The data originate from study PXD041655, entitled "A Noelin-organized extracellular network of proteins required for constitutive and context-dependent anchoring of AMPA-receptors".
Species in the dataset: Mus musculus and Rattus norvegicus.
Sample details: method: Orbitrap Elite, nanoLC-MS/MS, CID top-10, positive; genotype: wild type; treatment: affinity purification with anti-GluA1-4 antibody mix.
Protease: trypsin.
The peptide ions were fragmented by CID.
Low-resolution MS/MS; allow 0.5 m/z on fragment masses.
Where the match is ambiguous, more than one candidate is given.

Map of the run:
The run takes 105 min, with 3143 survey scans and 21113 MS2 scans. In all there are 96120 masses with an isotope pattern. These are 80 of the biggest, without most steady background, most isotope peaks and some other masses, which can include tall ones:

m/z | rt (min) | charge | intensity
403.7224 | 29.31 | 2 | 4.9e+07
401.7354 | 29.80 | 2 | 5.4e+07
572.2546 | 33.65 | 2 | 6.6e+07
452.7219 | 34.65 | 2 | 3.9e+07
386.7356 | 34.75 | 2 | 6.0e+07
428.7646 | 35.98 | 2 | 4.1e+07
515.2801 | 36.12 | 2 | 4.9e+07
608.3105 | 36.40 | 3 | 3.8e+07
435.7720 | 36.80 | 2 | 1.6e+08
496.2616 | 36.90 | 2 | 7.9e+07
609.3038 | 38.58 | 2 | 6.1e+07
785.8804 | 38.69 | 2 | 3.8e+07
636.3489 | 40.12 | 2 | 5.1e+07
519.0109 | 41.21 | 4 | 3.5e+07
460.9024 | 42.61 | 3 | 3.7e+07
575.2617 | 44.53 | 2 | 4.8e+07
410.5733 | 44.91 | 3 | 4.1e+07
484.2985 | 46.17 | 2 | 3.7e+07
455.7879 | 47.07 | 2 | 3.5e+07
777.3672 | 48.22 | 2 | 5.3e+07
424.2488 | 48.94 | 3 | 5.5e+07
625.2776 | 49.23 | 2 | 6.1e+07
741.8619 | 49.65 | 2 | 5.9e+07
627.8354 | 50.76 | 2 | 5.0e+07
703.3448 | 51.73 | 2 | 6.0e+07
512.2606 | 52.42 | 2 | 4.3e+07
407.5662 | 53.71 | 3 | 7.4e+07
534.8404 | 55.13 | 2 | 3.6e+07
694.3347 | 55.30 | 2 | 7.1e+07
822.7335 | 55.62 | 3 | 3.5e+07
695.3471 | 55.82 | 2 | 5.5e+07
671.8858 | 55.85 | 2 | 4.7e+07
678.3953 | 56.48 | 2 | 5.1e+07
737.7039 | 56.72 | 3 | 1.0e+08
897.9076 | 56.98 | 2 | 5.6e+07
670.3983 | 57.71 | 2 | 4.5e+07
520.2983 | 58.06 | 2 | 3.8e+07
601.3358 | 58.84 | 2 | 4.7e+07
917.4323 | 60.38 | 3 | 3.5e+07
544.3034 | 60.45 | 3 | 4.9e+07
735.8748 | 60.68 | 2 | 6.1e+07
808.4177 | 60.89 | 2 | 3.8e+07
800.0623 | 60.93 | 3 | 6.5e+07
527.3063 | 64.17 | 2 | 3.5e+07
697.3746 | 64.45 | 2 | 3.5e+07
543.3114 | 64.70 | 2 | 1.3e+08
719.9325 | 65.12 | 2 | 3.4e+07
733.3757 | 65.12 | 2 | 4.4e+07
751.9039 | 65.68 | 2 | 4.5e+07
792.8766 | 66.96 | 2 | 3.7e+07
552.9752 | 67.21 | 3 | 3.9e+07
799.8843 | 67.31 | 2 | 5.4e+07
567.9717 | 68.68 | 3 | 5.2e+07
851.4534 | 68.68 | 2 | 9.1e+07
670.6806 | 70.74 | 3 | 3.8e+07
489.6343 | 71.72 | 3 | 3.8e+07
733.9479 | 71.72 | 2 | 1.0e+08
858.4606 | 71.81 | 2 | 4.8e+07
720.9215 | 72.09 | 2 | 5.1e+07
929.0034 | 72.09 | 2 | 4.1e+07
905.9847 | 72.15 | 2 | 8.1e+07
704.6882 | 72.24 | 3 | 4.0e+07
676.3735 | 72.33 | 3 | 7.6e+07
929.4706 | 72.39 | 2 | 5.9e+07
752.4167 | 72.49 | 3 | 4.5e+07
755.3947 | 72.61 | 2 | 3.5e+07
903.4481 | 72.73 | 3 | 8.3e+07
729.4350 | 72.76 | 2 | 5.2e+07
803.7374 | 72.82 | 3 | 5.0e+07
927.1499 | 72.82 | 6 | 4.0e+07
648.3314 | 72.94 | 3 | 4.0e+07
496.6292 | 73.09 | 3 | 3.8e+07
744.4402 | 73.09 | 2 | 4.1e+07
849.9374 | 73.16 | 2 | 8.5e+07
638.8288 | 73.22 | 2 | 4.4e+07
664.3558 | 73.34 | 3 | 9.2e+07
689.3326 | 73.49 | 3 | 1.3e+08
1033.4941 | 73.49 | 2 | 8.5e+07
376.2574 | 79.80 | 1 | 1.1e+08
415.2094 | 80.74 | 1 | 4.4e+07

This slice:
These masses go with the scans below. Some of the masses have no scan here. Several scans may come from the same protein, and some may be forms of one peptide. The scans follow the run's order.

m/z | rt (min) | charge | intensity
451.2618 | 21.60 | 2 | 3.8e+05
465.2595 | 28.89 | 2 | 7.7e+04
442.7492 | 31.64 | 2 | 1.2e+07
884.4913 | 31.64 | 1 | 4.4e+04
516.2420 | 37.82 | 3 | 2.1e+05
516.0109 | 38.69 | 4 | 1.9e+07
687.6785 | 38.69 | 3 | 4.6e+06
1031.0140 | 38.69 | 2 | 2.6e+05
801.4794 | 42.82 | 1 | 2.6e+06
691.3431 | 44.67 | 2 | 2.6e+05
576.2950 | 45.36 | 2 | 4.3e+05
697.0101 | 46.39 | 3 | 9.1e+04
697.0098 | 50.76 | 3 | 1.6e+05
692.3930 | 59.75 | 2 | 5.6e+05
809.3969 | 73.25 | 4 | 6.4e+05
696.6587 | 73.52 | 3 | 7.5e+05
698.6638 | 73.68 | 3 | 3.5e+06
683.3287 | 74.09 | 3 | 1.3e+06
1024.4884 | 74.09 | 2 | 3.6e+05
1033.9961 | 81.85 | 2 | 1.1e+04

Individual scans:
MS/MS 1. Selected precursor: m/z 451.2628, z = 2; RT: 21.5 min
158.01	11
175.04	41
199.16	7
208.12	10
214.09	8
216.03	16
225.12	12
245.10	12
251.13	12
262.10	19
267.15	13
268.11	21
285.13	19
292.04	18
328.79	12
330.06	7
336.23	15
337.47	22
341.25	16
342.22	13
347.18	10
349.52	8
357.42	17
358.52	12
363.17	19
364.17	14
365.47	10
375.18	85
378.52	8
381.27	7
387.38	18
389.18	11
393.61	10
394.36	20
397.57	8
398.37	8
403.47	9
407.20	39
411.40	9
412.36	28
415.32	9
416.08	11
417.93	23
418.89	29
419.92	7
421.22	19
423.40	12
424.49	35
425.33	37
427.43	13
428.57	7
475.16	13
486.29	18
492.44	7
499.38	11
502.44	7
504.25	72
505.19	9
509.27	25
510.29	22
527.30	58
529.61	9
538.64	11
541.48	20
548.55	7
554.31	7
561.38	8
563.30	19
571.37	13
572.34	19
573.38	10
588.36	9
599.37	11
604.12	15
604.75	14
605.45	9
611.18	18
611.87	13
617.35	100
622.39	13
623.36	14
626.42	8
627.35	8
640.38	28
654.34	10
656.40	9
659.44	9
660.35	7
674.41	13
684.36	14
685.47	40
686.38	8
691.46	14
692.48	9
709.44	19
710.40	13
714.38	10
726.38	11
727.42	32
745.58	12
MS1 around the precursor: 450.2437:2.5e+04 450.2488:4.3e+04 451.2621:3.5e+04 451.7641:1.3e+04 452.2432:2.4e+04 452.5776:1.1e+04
Potential peptides:
- QRIEISR (confidence 99%)
Fragment matches: 175.04: y1, 262.10: y2, 375.18: y3, 504.25: y4, 617.35: y5, 285.13: b2, 527.30: b4, 640.38: b5, 727.42: b6, 158.01: y1-NH3, 245.10: y2-NH3, 267.15: b2-H2O, 268.11: b2-NH3, 381.27: b3-NH3, 509.27: b4-H2O, 623.36: b5-NH3, 505.19: y4 M+1

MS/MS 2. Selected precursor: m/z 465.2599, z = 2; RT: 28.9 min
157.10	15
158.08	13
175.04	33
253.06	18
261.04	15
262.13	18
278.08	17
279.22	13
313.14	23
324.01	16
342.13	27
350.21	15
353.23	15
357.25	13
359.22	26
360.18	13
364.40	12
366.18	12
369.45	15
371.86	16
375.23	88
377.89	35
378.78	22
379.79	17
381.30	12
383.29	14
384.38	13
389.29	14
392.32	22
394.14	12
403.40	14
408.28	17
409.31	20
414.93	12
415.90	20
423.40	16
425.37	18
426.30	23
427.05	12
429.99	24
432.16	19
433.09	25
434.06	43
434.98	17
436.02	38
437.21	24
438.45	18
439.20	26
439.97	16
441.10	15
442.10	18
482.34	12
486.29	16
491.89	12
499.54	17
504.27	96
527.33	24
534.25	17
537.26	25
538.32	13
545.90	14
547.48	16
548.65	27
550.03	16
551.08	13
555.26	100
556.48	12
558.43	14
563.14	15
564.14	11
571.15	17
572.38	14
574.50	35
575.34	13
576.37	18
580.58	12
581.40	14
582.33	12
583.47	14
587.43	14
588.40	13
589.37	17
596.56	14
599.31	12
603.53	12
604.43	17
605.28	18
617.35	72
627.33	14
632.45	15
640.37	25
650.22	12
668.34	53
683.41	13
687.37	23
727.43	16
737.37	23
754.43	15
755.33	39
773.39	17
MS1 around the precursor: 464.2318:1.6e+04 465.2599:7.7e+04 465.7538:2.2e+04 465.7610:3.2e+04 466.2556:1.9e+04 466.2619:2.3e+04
Relative to scan 1, the neutral mass is about 27.99 Da heavier. Shared peaks include that scan's y1, y2, y3, y4 and y5. Moved by the same mass: scan 1's b2 to 313.14, b4 to 555.26, b5 to 668.34, b6 to 755.33.
Potential peptides:
- (+27.99)-QRIEISR (confidence 90%)
Fragment matches: 175.04: y1, 262.13: y2, 375.23: y3, 504.27: y4, 617.35: y5, 773.39: y6, 313.14: b2, 426.30: b3, 555.26: b4, 668.34: b5, 755.33: b6, 357.25: y3-H2O, 537.26: b4-H2O, 737.37: b6-H2O, 157.10: b1 or y1-H2O

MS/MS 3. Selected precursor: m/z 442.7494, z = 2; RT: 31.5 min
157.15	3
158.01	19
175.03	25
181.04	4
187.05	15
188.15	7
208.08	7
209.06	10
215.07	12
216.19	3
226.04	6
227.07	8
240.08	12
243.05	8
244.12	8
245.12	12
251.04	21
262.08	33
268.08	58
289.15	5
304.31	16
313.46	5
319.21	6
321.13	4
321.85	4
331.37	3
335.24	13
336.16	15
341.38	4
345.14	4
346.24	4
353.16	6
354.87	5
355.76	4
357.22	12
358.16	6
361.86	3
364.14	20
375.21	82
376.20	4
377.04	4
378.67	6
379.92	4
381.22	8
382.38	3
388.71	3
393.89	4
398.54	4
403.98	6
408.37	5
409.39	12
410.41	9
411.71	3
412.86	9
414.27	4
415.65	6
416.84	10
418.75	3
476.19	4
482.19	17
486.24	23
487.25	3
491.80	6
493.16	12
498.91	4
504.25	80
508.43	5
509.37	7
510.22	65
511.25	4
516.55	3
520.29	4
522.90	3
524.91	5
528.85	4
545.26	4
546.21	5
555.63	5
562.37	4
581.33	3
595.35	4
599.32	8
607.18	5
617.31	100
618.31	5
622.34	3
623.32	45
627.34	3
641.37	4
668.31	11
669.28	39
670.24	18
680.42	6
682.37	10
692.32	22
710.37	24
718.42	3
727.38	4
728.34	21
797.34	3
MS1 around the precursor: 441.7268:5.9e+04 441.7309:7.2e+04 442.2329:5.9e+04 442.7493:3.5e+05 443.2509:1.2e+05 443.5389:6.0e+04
Compared with scan 1, this peptide measures about 17.03 Da lighter. The peaks in common include that scan's y1, y2, y3, y4 and y5. Shifted by that mass: that scan's b2 to 268.08, b4 to 510.22, b5 to 623.32, b6 to 710.37.
Potential peptides:
- (-17.03)-QRIEISR (confidence 99%)
Fragment matches: 175.03: y1, 262.08: y2, 375.21: y3, 504.25: y4, 617.31: y5, 268.08: b2, 381.22: b3, 510.22: b4, 623.32: b5, 710.37: b6, 158.01: y1-NH3, 245.12: y2-NH3, 357.22: y3-H2O, 486.24: y4-H2O, 599.32: y5-H2O, 251.04: b2-NH3, 364.14: b3-NH3, 493.16: b4-NH3, 692.32: b6-H2O, 240.08: a2, 353.16: a3, 482.19: a4, 682.37: a6, 376.20: y3 M+1, 511.25: b4 M+1, 618.31: y5 M+1

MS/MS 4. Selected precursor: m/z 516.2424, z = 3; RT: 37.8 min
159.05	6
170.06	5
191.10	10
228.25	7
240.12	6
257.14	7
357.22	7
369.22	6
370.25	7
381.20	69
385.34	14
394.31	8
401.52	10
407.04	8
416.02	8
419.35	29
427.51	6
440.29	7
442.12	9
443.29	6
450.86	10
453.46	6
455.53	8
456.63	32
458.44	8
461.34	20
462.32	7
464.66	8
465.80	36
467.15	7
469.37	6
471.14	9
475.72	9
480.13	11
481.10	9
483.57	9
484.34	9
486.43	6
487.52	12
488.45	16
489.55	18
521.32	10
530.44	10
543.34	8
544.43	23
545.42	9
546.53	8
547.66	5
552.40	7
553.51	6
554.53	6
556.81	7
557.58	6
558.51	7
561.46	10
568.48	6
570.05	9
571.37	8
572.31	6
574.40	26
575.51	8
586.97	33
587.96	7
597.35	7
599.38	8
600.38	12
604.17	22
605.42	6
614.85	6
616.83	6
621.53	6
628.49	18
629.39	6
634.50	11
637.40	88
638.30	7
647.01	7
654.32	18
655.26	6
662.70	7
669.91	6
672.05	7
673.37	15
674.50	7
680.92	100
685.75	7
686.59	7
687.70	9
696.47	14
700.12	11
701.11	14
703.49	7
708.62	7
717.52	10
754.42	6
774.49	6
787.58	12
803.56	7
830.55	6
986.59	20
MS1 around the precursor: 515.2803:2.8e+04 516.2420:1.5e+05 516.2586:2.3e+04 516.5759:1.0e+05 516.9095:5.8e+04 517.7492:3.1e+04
Potential peptides:
- WSTLEEKEYPGAH (confidence 99%)
Fragment matches: 381.20: y4, 544.43: y5, 673.37: y6, 401.52: y7^2, 465.80: y8^2, 530.44: y9^2, 586.97: y10^2, 637.40: y11^2, 680.92: y12^2, 488.45: b4, 696.47: b12^2, 357.22: b3-H2O, 599.38: b5-H2O, 545.42: y5 M+1, 674.50: y6 M+1

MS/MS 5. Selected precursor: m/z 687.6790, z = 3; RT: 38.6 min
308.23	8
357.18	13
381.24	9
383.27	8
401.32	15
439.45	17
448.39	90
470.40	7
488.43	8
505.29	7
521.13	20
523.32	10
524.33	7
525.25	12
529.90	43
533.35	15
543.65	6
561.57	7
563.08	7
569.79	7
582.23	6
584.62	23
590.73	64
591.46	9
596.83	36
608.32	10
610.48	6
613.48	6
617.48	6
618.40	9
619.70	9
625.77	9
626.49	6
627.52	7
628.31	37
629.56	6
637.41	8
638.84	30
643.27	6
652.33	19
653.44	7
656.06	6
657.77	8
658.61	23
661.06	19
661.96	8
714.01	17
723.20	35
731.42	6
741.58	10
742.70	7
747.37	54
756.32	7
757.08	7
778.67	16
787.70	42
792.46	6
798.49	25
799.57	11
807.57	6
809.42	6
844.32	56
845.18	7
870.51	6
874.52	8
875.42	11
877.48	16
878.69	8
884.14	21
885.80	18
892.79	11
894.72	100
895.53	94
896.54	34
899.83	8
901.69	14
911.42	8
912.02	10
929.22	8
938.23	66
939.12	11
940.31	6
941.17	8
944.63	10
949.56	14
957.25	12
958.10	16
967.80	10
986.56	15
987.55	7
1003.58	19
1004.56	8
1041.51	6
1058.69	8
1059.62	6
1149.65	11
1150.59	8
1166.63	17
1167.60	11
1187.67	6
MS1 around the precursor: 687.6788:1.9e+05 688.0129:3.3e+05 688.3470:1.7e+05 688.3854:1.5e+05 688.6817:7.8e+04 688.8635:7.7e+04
Against scan 4, this peptide measures about 514.31 Da heavier. The peaks in common include scan 4's b4. Shifted by that mass, divided by the ion's charge: that scan's y5 to 1058.69 (y10 here), y6 to 1187.67 (y11 here), y7^2 to 658.61 (y12^2 here), y8^2 to 723.20 (y13^2 here), y9^2 to 787.70 (y14^2 here).
Potential peptides:
- WSTLEEKEYPGAHTATIK (confidence 99%)
Fragment matches: 533.35: y5, 741.58: y7, 798.49: y8, 448.39: y9^2, 1058.69: y10, 529.90: y10^2, 1187.67: y11, 658.61: y12^2, 723.20: y13^2, 787.70: y14^2, 844.32: y15^2, 894.72: y16^2, 596.83: y16^3, 938.23: y17^2, 488.43: b4, 617.48: b5, 874.52: b7, 1003.58: b8, 1166.63: b9, 661.06: b11^2, 901.69: b16^2, 958.10: b17^2, 357.18: b3-H2O, 470.40: b4-H2O, 986.56: b8-NH3, 439.45: y12^3 or y9-H2O^2, 799.57: y8 M+1, 987.55: b8-NH3 M+1, 1004.56: b8 M+1, 1059.62: y10 M+1, 1167.60: b9 M+1

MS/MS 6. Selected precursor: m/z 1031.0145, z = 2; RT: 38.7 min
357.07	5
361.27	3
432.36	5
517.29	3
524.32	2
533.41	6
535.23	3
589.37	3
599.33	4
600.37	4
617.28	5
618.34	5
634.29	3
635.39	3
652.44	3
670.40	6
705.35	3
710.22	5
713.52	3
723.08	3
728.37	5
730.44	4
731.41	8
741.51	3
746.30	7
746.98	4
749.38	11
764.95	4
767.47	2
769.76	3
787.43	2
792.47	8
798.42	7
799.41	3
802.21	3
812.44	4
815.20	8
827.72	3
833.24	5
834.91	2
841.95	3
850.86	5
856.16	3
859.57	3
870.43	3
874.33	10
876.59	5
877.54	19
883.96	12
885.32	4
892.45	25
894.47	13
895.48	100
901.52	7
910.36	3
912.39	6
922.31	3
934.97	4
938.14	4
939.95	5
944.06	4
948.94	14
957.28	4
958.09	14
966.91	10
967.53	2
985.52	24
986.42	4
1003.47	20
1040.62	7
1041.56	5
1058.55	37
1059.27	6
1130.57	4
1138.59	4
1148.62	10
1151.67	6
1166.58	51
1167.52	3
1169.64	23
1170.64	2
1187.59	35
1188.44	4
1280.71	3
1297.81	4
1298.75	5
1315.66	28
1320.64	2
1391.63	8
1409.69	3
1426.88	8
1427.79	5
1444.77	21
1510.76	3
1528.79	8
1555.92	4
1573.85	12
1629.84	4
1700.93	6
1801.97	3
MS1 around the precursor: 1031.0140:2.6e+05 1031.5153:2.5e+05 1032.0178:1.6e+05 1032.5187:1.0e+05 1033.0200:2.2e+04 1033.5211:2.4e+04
Same neutral mass as scan 5, at another charge and at about the same time. Shared peaks include that scan's b17^2, y5, y7, y8, y10, y11, y14^2 and y16^2.
Potential peptides:
- WSTLEEKEYPGAHTATIK (confidence 99%)
Fragment matches: 361.27: y3, 432.36: y4, 533.41: y5, 670.40: y6, 741.51: y7, 798.42: y8, 895.48: y9, 1058.55: y10, 1187.59: y11, 1315.66: y12, 1444.77: y13, 1573.85: y14, 787.43: y14^2, 894.47: y16^2, 617.28: b5, 746.30: b6, 874.33: b7, 1003.47: b8, 1166.58: b9, 1320.64: b11, 1391.63: b12, 1528.79: b13, 1629.84: b14, 1700.93: b15, 1801.97: b16, 958.09: b17^2, 877.54: y9-H2O, 1040.62: y10-H2O, 1169.64: y11-H2O, 1298.75: y12-NH3, 357.07: b3-H2O, 599.33: b5-H2O, 728.37: b6-H2O, 985.52: b8-H2O, 1148.62: b9-H2O, 1510.76: b13-H2O, 892.45: b16-H2O^2, 948.94: b17-H2O^2, 589.37: a5, 799.41: y8 M+1, 1167.52: b9 M+1, 1188.44: y11 M+1

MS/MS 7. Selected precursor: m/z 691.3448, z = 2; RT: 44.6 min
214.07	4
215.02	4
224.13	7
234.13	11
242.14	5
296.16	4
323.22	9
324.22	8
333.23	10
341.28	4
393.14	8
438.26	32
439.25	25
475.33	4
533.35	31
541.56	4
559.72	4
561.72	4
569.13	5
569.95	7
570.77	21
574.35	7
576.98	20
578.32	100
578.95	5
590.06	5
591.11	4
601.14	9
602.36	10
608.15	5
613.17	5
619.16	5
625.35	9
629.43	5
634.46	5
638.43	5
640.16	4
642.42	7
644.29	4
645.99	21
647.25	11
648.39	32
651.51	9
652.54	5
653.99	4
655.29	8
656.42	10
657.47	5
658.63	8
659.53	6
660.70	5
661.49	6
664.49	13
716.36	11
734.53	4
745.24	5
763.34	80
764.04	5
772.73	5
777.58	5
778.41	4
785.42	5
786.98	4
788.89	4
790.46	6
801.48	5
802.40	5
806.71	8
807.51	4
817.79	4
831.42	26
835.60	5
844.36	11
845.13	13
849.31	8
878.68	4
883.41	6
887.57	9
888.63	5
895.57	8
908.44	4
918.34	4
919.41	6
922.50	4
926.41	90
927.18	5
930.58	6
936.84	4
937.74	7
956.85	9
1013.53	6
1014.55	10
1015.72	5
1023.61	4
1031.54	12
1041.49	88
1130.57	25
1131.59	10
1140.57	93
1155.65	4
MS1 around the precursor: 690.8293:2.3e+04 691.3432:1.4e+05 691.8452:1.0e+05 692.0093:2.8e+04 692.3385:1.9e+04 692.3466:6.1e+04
Potential peptides:
- QIVDYDDSLVSK (confidence 99%)
Fragment matches: 234.13: y2, 333.23: y3, 533.35: y5, 648.39: y6, 763.34: y7, 926.41: y8, 1041.49: y9, 1140.57: y10, 570.77: y10^2, 242.14: b2, 341.28: b3, 849.31: b7, 224.13: b2-H2O, 323.22: b3-H2O, 438.26: b4-H2O, 602.36: b5-NH3, 716.36: b6-H2O, 831.42: b7-H2O, 918.34: b8-H2O, 919.41: b8-NH3, 1031.54: b9-H2O, 1130.57: b10-H2O, 214.07: a2, 1131.59: b10-H2O M+1

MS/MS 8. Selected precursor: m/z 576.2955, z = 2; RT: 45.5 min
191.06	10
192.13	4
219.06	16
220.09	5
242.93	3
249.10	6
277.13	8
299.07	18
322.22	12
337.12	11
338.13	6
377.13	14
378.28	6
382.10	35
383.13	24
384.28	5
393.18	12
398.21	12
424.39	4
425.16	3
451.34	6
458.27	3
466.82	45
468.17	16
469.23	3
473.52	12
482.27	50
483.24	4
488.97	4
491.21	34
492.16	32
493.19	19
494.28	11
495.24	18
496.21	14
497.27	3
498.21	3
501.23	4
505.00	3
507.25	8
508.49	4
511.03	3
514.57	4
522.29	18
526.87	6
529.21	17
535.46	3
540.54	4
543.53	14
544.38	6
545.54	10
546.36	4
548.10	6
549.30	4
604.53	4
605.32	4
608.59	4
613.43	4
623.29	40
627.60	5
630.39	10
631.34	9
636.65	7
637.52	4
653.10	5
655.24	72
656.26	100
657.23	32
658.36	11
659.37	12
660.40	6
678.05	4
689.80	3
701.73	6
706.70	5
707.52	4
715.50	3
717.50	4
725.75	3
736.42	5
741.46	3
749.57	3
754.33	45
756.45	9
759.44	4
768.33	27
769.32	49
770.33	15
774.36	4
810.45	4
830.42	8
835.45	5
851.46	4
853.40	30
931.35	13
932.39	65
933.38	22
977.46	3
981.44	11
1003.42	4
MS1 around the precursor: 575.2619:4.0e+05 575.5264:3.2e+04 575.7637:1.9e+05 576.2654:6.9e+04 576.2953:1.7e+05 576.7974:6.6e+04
Potential peptides:
- AVQVMTEAFR (confidence 99%)
Fragment matches: 322.22: y2, 393.18: y3, 522.29: y4, 623.29: y5, 754.33: y6, 853.40: y7, 981.44: y8, 491.21: y8^2, 299.07: b3, 398.21: b4, 529.21: b5, 630.39: b6, 759.44: b7, 830.42: b8, 977.46: b9, 835.45: y7-H2O, 501.23: a5

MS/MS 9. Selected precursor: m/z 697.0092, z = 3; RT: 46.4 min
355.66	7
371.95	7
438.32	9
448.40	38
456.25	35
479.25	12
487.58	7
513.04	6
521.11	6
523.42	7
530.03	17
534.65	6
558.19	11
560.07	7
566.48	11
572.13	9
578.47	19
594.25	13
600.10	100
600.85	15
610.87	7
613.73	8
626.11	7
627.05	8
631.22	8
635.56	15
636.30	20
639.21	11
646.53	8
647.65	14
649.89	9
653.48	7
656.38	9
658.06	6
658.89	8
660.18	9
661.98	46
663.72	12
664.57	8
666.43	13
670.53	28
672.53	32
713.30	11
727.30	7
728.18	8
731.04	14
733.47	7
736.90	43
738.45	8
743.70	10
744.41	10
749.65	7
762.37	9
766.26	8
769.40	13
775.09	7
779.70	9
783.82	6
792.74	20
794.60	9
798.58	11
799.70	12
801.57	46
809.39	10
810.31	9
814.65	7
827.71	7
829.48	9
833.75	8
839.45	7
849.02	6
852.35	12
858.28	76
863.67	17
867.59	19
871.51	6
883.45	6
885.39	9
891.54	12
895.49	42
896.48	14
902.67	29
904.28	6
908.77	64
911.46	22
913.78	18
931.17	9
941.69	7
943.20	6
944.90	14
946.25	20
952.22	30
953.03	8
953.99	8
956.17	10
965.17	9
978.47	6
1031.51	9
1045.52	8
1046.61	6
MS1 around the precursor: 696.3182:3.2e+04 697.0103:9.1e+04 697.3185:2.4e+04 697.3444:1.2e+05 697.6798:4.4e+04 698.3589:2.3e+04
Compared with scan 5, this peptide measures about 27.99 Da heavier. Shared peaks include scan 5's y8, y9^2 and y10^2. Shifted by that mass, divided by the ion's charge: scan 5's b7 to 902.67, b8 to 1031.51, y12^2 to 672.53, y13^2 to 736.90, y14^2 to 801.57.
Potential peptides:
- WSTLEEK(+27.99)EYPGAHTATIK (confidence 90%)
Fragment matches: 670.53: y6, 798.58: y8, 895.49: y9, 448.40: y9^2, 530.03: y10^2, 672.53: y12^2, 736.90: y13^2, 801.57: y14^2, 858.28: y15^2, 908.77: y16^2, 952.22: y17^2, 902.67: b7, 1031.51: b8, 646.53: b10^2, 829.48: b14^2, 653.48: y6-NH3, 896.48: y9 M+1

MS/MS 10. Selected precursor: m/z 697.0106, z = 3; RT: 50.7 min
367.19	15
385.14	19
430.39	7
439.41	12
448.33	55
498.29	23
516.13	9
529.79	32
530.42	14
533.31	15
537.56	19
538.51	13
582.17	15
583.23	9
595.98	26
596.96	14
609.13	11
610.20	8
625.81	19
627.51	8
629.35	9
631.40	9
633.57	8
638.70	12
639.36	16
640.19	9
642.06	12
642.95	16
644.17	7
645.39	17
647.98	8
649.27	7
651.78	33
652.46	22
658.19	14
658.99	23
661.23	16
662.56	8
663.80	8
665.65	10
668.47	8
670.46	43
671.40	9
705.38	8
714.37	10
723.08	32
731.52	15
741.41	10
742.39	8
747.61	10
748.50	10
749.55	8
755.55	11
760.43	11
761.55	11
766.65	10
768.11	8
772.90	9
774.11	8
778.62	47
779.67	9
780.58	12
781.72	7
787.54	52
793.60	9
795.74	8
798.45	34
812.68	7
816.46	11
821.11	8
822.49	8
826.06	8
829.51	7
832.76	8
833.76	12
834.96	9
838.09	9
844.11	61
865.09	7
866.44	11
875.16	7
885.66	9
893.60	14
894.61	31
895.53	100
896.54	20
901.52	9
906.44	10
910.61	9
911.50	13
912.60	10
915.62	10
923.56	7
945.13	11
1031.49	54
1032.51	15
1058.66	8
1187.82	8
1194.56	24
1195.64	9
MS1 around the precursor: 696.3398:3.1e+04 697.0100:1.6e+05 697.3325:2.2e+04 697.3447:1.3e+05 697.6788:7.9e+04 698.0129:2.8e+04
The same precursor as scan 9, but 4 min later. A modification may sit on another residue here, which would move the fragments between the two sites. Shared peaks include that scan's b8, b14^2, y6, y8, y9, y9^2 and y10^2.
Potential peptides:
- (+27.99)-WSTLEEKEYPGAHTATIK (confidence 70%)
- WS(+27.99)TLEEKEYPGAHTATIK (confidence 20%)
Fragment matches, assuming the first: 533.31: y5, 670.46: y6, 741.41: y7, 798.45: y8, 895.53: y9, 448.33: y9^2, 1058.66: y10, 529.79: y10^2, 723.08: y13^2, 787.54: y14^2, 844.11: y15^2, 894.61: y16^2, 645.39: b5, 1031.49: b8, 1194.56: b9, 829.51: b14^2, 865.09: b15^2, 915.62: b16^2, 385.14: b3-H2O, 498.29: b4-H2O, 778.62: b13^2 or y14-H2O^2, 671.40: y6 M+1, 896.54: y9 M+1, 1032.51: b8 M+1, 1195.64: b9 M+1

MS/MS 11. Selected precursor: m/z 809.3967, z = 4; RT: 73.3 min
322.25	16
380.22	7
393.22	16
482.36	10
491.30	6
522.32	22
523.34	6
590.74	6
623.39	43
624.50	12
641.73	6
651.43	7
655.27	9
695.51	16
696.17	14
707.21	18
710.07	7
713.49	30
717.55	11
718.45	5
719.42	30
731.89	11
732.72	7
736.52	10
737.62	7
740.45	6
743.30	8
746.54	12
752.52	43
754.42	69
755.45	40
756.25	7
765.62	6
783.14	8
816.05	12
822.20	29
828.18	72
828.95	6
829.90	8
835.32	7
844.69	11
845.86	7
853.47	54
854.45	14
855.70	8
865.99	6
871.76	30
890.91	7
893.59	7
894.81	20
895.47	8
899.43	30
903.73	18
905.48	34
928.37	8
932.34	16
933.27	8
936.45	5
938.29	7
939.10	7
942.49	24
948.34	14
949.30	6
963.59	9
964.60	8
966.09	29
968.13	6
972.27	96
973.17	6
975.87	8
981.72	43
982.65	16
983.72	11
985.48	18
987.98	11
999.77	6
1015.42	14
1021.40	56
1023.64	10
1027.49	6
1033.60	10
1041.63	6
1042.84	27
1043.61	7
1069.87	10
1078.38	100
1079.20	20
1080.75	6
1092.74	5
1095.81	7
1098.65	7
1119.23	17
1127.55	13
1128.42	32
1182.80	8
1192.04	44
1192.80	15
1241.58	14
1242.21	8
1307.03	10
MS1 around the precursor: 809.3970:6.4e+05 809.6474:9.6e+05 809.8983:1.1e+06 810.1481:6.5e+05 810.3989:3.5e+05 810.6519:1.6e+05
Against scan 8, the neutral mass is about 2082.98 Da heavier. Shared peaks include that scan's y2, y3, y4, y5, y6, y7 and y8^2.
Potential peptides:
- EYPGAHTATIKYTSALTYDAVQVMTEAFR (confidence 99%)
Fragment matches: 322.25: y2, 393.22: y3, 522.32: y4, 623.39: y5, 754.42: y6, 853.47: y7, 491.30: y8^2, 1080.75: y9, 655.27: b6, 928.37: b9, 1041.63: b10, 717.55: b13^2, 903.73: b17^2, 1042.84: b19^2, 1078.38: b20^2, 719.42: b20^3, 1127.55: b21^2, 1192.04: b22^2, 828.18: b23^3, 1307.03: b24^2, 871.76: b24^3, 905.48: b25^3, 972.27: b27^3, 1182.80: b22-H2O^2, 981.72: y27^3 or y8, 1033.60: y18^2 or b19-H2O^2, 523.34: y4 M+1, 624.50: y5 M+1, 755.45: y6 M+1, 854.45: y7 M+1

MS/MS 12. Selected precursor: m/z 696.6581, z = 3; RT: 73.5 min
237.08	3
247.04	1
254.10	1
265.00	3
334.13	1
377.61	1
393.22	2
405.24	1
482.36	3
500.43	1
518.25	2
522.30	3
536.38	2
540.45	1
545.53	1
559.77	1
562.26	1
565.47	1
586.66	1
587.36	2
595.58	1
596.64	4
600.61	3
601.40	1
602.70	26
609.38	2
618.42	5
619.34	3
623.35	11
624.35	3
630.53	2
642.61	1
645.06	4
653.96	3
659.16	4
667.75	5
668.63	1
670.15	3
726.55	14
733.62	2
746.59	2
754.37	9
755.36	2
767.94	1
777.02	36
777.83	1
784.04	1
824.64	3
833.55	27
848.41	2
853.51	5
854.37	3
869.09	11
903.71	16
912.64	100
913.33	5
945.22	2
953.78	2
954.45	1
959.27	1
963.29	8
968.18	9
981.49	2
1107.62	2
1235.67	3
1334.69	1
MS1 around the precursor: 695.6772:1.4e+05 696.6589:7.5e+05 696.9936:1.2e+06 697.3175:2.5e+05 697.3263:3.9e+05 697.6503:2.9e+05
Relative to scan 8, the neutral mass is about 936.38 Da heavier. Shared peaks include that scan's y4, y5, y6 and y7. Moved by the same mass: scan 8's b3 to 1235.67 (b11 here), b4 to 1334.69 (b12 here).
Potential peptides:
- YTSALTYDAVQVMTEAFR + a sodium ion in place of a proton (+21.982 Da) (site open) (confidence 90%)
Fragment matches: 522.30: y4, 623.35: y5, 754.37: y6, 853.51: y7, 645.06: y11^2, 726.55: y12^2, 777.02: y13^2, 833.55: y14^2, 869.09: y15^2, 912.64: y16^2, 265.00: b2, 1235.67: b11, 618.42: b11^2, 1334.69: b12, 667.75: b12^2, 733.62: b13^2, 824.64: y14-H2O^2, 903.71: y16-H2O^2, 237.08: a2, 624.35: y5 M+1, 755.36: y6 M+1, 854.37: y7 M+1

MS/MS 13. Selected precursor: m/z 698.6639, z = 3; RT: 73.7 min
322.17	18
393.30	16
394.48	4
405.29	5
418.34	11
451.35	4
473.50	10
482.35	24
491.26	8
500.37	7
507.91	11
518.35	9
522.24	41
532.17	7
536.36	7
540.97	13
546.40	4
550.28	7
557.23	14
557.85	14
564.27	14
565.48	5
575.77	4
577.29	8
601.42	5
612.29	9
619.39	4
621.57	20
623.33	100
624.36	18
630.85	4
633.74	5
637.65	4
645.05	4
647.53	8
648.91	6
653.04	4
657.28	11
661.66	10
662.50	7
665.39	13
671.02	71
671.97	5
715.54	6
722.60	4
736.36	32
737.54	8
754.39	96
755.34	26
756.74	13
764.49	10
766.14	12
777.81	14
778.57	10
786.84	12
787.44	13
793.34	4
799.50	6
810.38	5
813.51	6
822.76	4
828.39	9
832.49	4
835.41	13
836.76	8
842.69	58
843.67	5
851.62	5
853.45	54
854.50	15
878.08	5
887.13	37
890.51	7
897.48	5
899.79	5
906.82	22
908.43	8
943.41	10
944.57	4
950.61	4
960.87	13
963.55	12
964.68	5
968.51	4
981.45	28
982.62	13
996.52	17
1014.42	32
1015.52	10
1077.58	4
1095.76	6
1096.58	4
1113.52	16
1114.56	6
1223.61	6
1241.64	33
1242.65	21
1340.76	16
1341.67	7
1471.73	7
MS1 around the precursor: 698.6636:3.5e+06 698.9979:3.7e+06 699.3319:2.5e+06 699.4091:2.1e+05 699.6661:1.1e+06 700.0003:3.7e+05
Potential peptides:
- (+27.99)-YTSALTYDAVQVMTEAFR (confidence 40%)
- YTS(+27.99)ALTYDAVQVMTEAFR (confidence 25%)
- YT(+27.99)SALTYDAVQVMTEAFR (confidence 15%)
- YTSALT(+27.99)YDAVQVMTEAFR (confidence 5%)
Fragment matches, assuming the first: 322.17: y2, 393.30: y3, 522.24: y4, 623.33: y5, 754.39: y6, 853.45: y7, 981.45: y8, 491.26: y8^2, 540.97: y9^2, 633.74: y11^2, 715.54: y12^2, 766.14: y13^2, 451.35: b4, 564.27: b5, 665.39: b6, 828.39: b7, 943.41: b8, 1014.42: b9, 507.91: b9^2, 1113.52: b10, 557.23: b10^2, 1241.64: b11, 621.57: b11^2, 1340.76: b12, 671.02: b12^2, 1471.73: b13, 736.36: b13^2, 786.84: b14^2, 887.13: b16^2, 960.87: b17^2, 835.41: y7-H2O, 963.55: y8-H2O, 810.38: b7-H2O, 1223.61: b11-H2O, 612.29: b11-H2O^2, 842.69: b15-H2O^2, 394.48: y3 M+1, 624.36: y5 M+1, 755.34: y6 M+1, 854.50: y7 M+1, 944.57: b8 M+1, 964.68: y8-H2O M+1, 982.62: y8 M+1, 1015.52: b9 M+1, 1114.56: b10 M+1, 1242.65: b11 M+1, 1341.67: b12 M+1

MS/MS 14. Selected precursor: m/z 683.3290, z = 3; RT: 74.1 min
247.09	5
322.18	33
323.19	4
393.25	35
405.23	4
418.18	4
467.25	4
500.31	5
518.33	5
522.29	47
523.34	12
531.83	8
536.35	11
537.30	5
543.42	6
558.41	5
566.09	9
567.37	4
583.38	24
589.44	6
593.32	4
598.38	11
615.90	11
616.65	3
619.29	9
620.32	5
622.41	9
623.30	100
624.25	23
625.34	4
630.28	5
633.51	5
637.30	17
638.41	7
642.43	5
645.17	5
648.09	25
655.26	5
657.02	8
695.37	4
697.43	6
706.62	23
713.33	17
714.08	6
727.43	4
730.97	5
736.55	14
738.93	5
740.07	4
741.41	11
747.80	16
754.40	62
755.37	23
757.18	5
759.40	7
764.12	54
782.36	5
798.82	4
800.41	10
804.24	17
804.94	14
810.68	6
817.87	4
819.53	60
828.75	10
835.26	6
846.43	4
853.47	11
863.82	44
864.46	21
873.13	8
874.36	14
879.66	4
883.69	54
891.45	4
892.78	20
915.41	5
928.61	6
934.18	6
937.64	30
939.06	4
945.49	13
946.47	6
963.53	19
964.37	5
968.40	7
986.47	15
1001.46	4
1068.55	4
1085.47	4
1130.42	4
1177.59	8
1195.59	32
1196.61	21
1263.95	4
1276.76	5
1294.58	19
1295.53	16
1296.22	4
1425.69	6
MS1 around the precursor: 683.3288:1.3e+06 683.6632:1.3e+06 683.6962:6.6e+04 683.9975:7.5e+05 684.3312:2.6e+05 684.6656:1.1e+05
Potential peptides: unknown

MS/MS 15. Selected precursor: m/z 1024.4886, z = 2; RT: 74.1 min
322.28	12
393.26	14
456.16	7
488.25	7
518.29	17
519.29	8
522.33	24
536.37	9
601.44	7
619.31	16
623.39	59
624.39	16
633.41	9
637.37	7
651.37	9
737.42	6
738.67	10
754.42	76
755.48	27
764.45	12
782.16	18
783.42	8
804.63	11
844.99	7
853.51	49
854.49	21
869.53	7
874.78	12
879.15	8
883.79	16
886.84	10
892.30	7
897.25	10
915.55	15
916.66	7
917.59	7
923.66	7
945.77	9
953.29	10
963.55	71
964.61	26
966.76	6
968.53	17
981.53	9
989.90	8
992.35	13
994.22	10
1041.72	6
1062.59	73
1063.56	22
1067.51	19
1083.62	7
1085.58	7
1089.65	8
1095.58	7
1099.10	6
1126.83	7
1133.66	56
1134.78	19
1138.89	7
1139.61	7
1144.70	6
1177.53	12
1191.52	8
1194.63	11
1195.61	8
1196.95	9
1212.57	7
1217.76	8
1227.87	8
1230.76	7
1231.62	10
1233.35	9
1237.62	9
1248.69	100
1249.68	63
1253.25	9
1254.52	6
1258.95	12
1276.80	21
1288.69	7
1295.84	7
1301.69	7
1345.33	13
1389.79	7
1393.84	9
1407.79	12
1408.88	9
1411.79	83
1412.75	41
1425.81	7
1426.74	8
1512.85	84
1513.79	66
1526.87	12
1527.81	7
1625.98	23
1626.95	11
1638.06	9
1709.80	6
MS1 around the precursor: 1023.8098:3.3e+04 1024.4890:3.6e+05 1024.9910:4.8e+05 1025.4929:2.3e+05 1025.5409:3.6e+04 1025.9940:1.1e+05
Potential peptides: not identified

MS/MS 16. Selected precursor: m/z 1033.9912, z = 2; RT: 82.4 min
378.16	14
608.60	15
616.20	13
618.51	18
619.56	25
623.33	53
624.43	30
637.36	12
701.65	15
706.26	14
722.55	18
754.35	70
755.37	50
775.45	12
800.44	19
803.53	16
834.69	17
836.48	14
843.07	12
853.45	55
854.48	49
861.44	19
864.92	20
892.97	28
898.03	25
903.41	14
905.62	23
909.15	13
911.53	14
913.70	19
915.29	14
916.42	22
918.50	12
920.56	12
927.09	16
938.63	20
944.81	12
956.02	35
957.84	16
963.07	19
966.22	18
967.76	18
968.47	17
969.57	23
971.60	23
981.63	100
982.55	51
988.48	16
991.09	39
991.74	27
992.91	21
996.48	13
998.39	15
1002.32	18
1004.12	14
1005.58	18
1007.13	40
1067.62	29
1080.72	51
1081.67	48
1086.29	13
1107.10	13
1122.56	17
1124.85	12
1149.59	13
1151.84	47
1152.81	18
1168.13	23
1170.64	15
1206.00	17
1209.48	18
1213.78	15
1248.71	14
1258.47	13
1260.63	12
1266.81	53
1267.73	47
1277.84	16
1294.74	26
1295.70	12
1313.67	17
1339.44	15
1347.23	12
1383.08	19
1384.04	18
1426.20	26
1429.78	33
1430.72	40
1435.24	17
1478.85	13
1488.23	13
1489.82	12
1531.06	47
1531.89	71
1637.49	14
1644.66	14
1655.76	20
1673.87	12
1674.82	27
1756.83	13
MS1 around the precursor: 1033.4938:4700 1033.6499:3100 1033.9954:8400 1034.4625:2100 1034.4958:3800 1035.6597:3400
Potential peptides:
- YTSALTYDAVQVMTEAFR with an M+1 precursor (confidence 60%)
- YTSALTYDAVQ(+0.98)VMTEAFR (confidence 25%)
Fragment matches, assuming the first: 623.33: y5, 754.35: y6, 853.45: y7, 981.63: y8, 1080.72: y9, 1151.84: y10, 1266.81: y11, 1429.78: y12, 1531.06: y13, 637.36: b6, 800.44: b7, 1213.78: b11, 1673.87: b15, 836.48: y7-NH3, 1248.71: y11-H2O, 619.56: b6-H2O, 1067.62: b10-H2O, 1294.74: b12-H2O, 982.55: y8 M+1, 1152.81: y10 M+1, 1267.73: y11 M+1, 1295.70: b12-H2O M+1

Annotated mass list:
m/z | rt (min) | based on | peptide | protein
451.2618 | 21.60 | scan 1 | QRIEISR | Gria2
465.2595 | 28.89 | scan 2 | (+27.99)-QRIEISR | Gria2
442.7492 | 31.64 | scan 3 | (-17.03)-QRIEISR | Gria2
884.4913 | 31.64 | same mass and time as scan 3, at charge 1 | (-17.03)-QRIEISR | Gria2
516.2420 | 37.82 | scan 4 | WSTLEEKEYPGAH | Gria2
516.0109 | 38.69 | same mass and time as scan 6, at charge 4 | WSTLEEKEYPGAHTATIK | Gria2
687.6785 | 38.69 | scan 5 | WSTLEEKEYPGAHTATIK | Gria2
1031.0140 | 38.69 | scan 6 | WSTLEEKEYPGAHTATIK | Gria2
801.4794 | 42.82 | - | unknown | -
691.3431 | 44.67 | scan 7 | QIVDYDDSLVSK | Gria2
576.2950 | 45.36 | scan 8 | AVQVMTEAFR | Gria2
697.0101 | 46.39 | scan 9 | WSTLEEK(+27.99)EYPGAHTATIK | Gria2
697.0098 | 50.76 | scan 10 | (+27.99)-WSTLEEKEYPGAHTATIK (site uncertain) | Gria2
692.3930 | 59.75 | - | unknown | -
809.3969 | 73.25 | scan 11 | EYPGAHTATIKYTSALTYDAVQVMTEAFR | Gria2
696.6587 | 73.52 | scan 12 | YTSALTYDAVQVMTEAFR, carrying a sodium ion in place of a proton (+21.982 Da) at an undetermined site | Gria2
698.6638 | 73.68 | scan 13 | (+27.99)-YTSALTYDAVQVMTEAFR (site uncertain) | Gria2
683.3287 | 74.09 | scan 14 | unknown | -
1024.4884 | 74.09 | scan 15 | unknown | -
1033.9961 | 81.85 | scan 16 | YTSALTYDAVQVMTEAFR with an M+1 precursor (uncertain) | Gria2

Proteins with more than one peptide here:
- Scans 1, 2, 3, 4, 5, 6, 7, 8, 9, 10, 11, 12, 13 and 16: 7 peptides of Glutamate receptor 2 (Gria2, P23819). These scans cover residues 261-272, 277-312 and 317-323 of its 883 residues.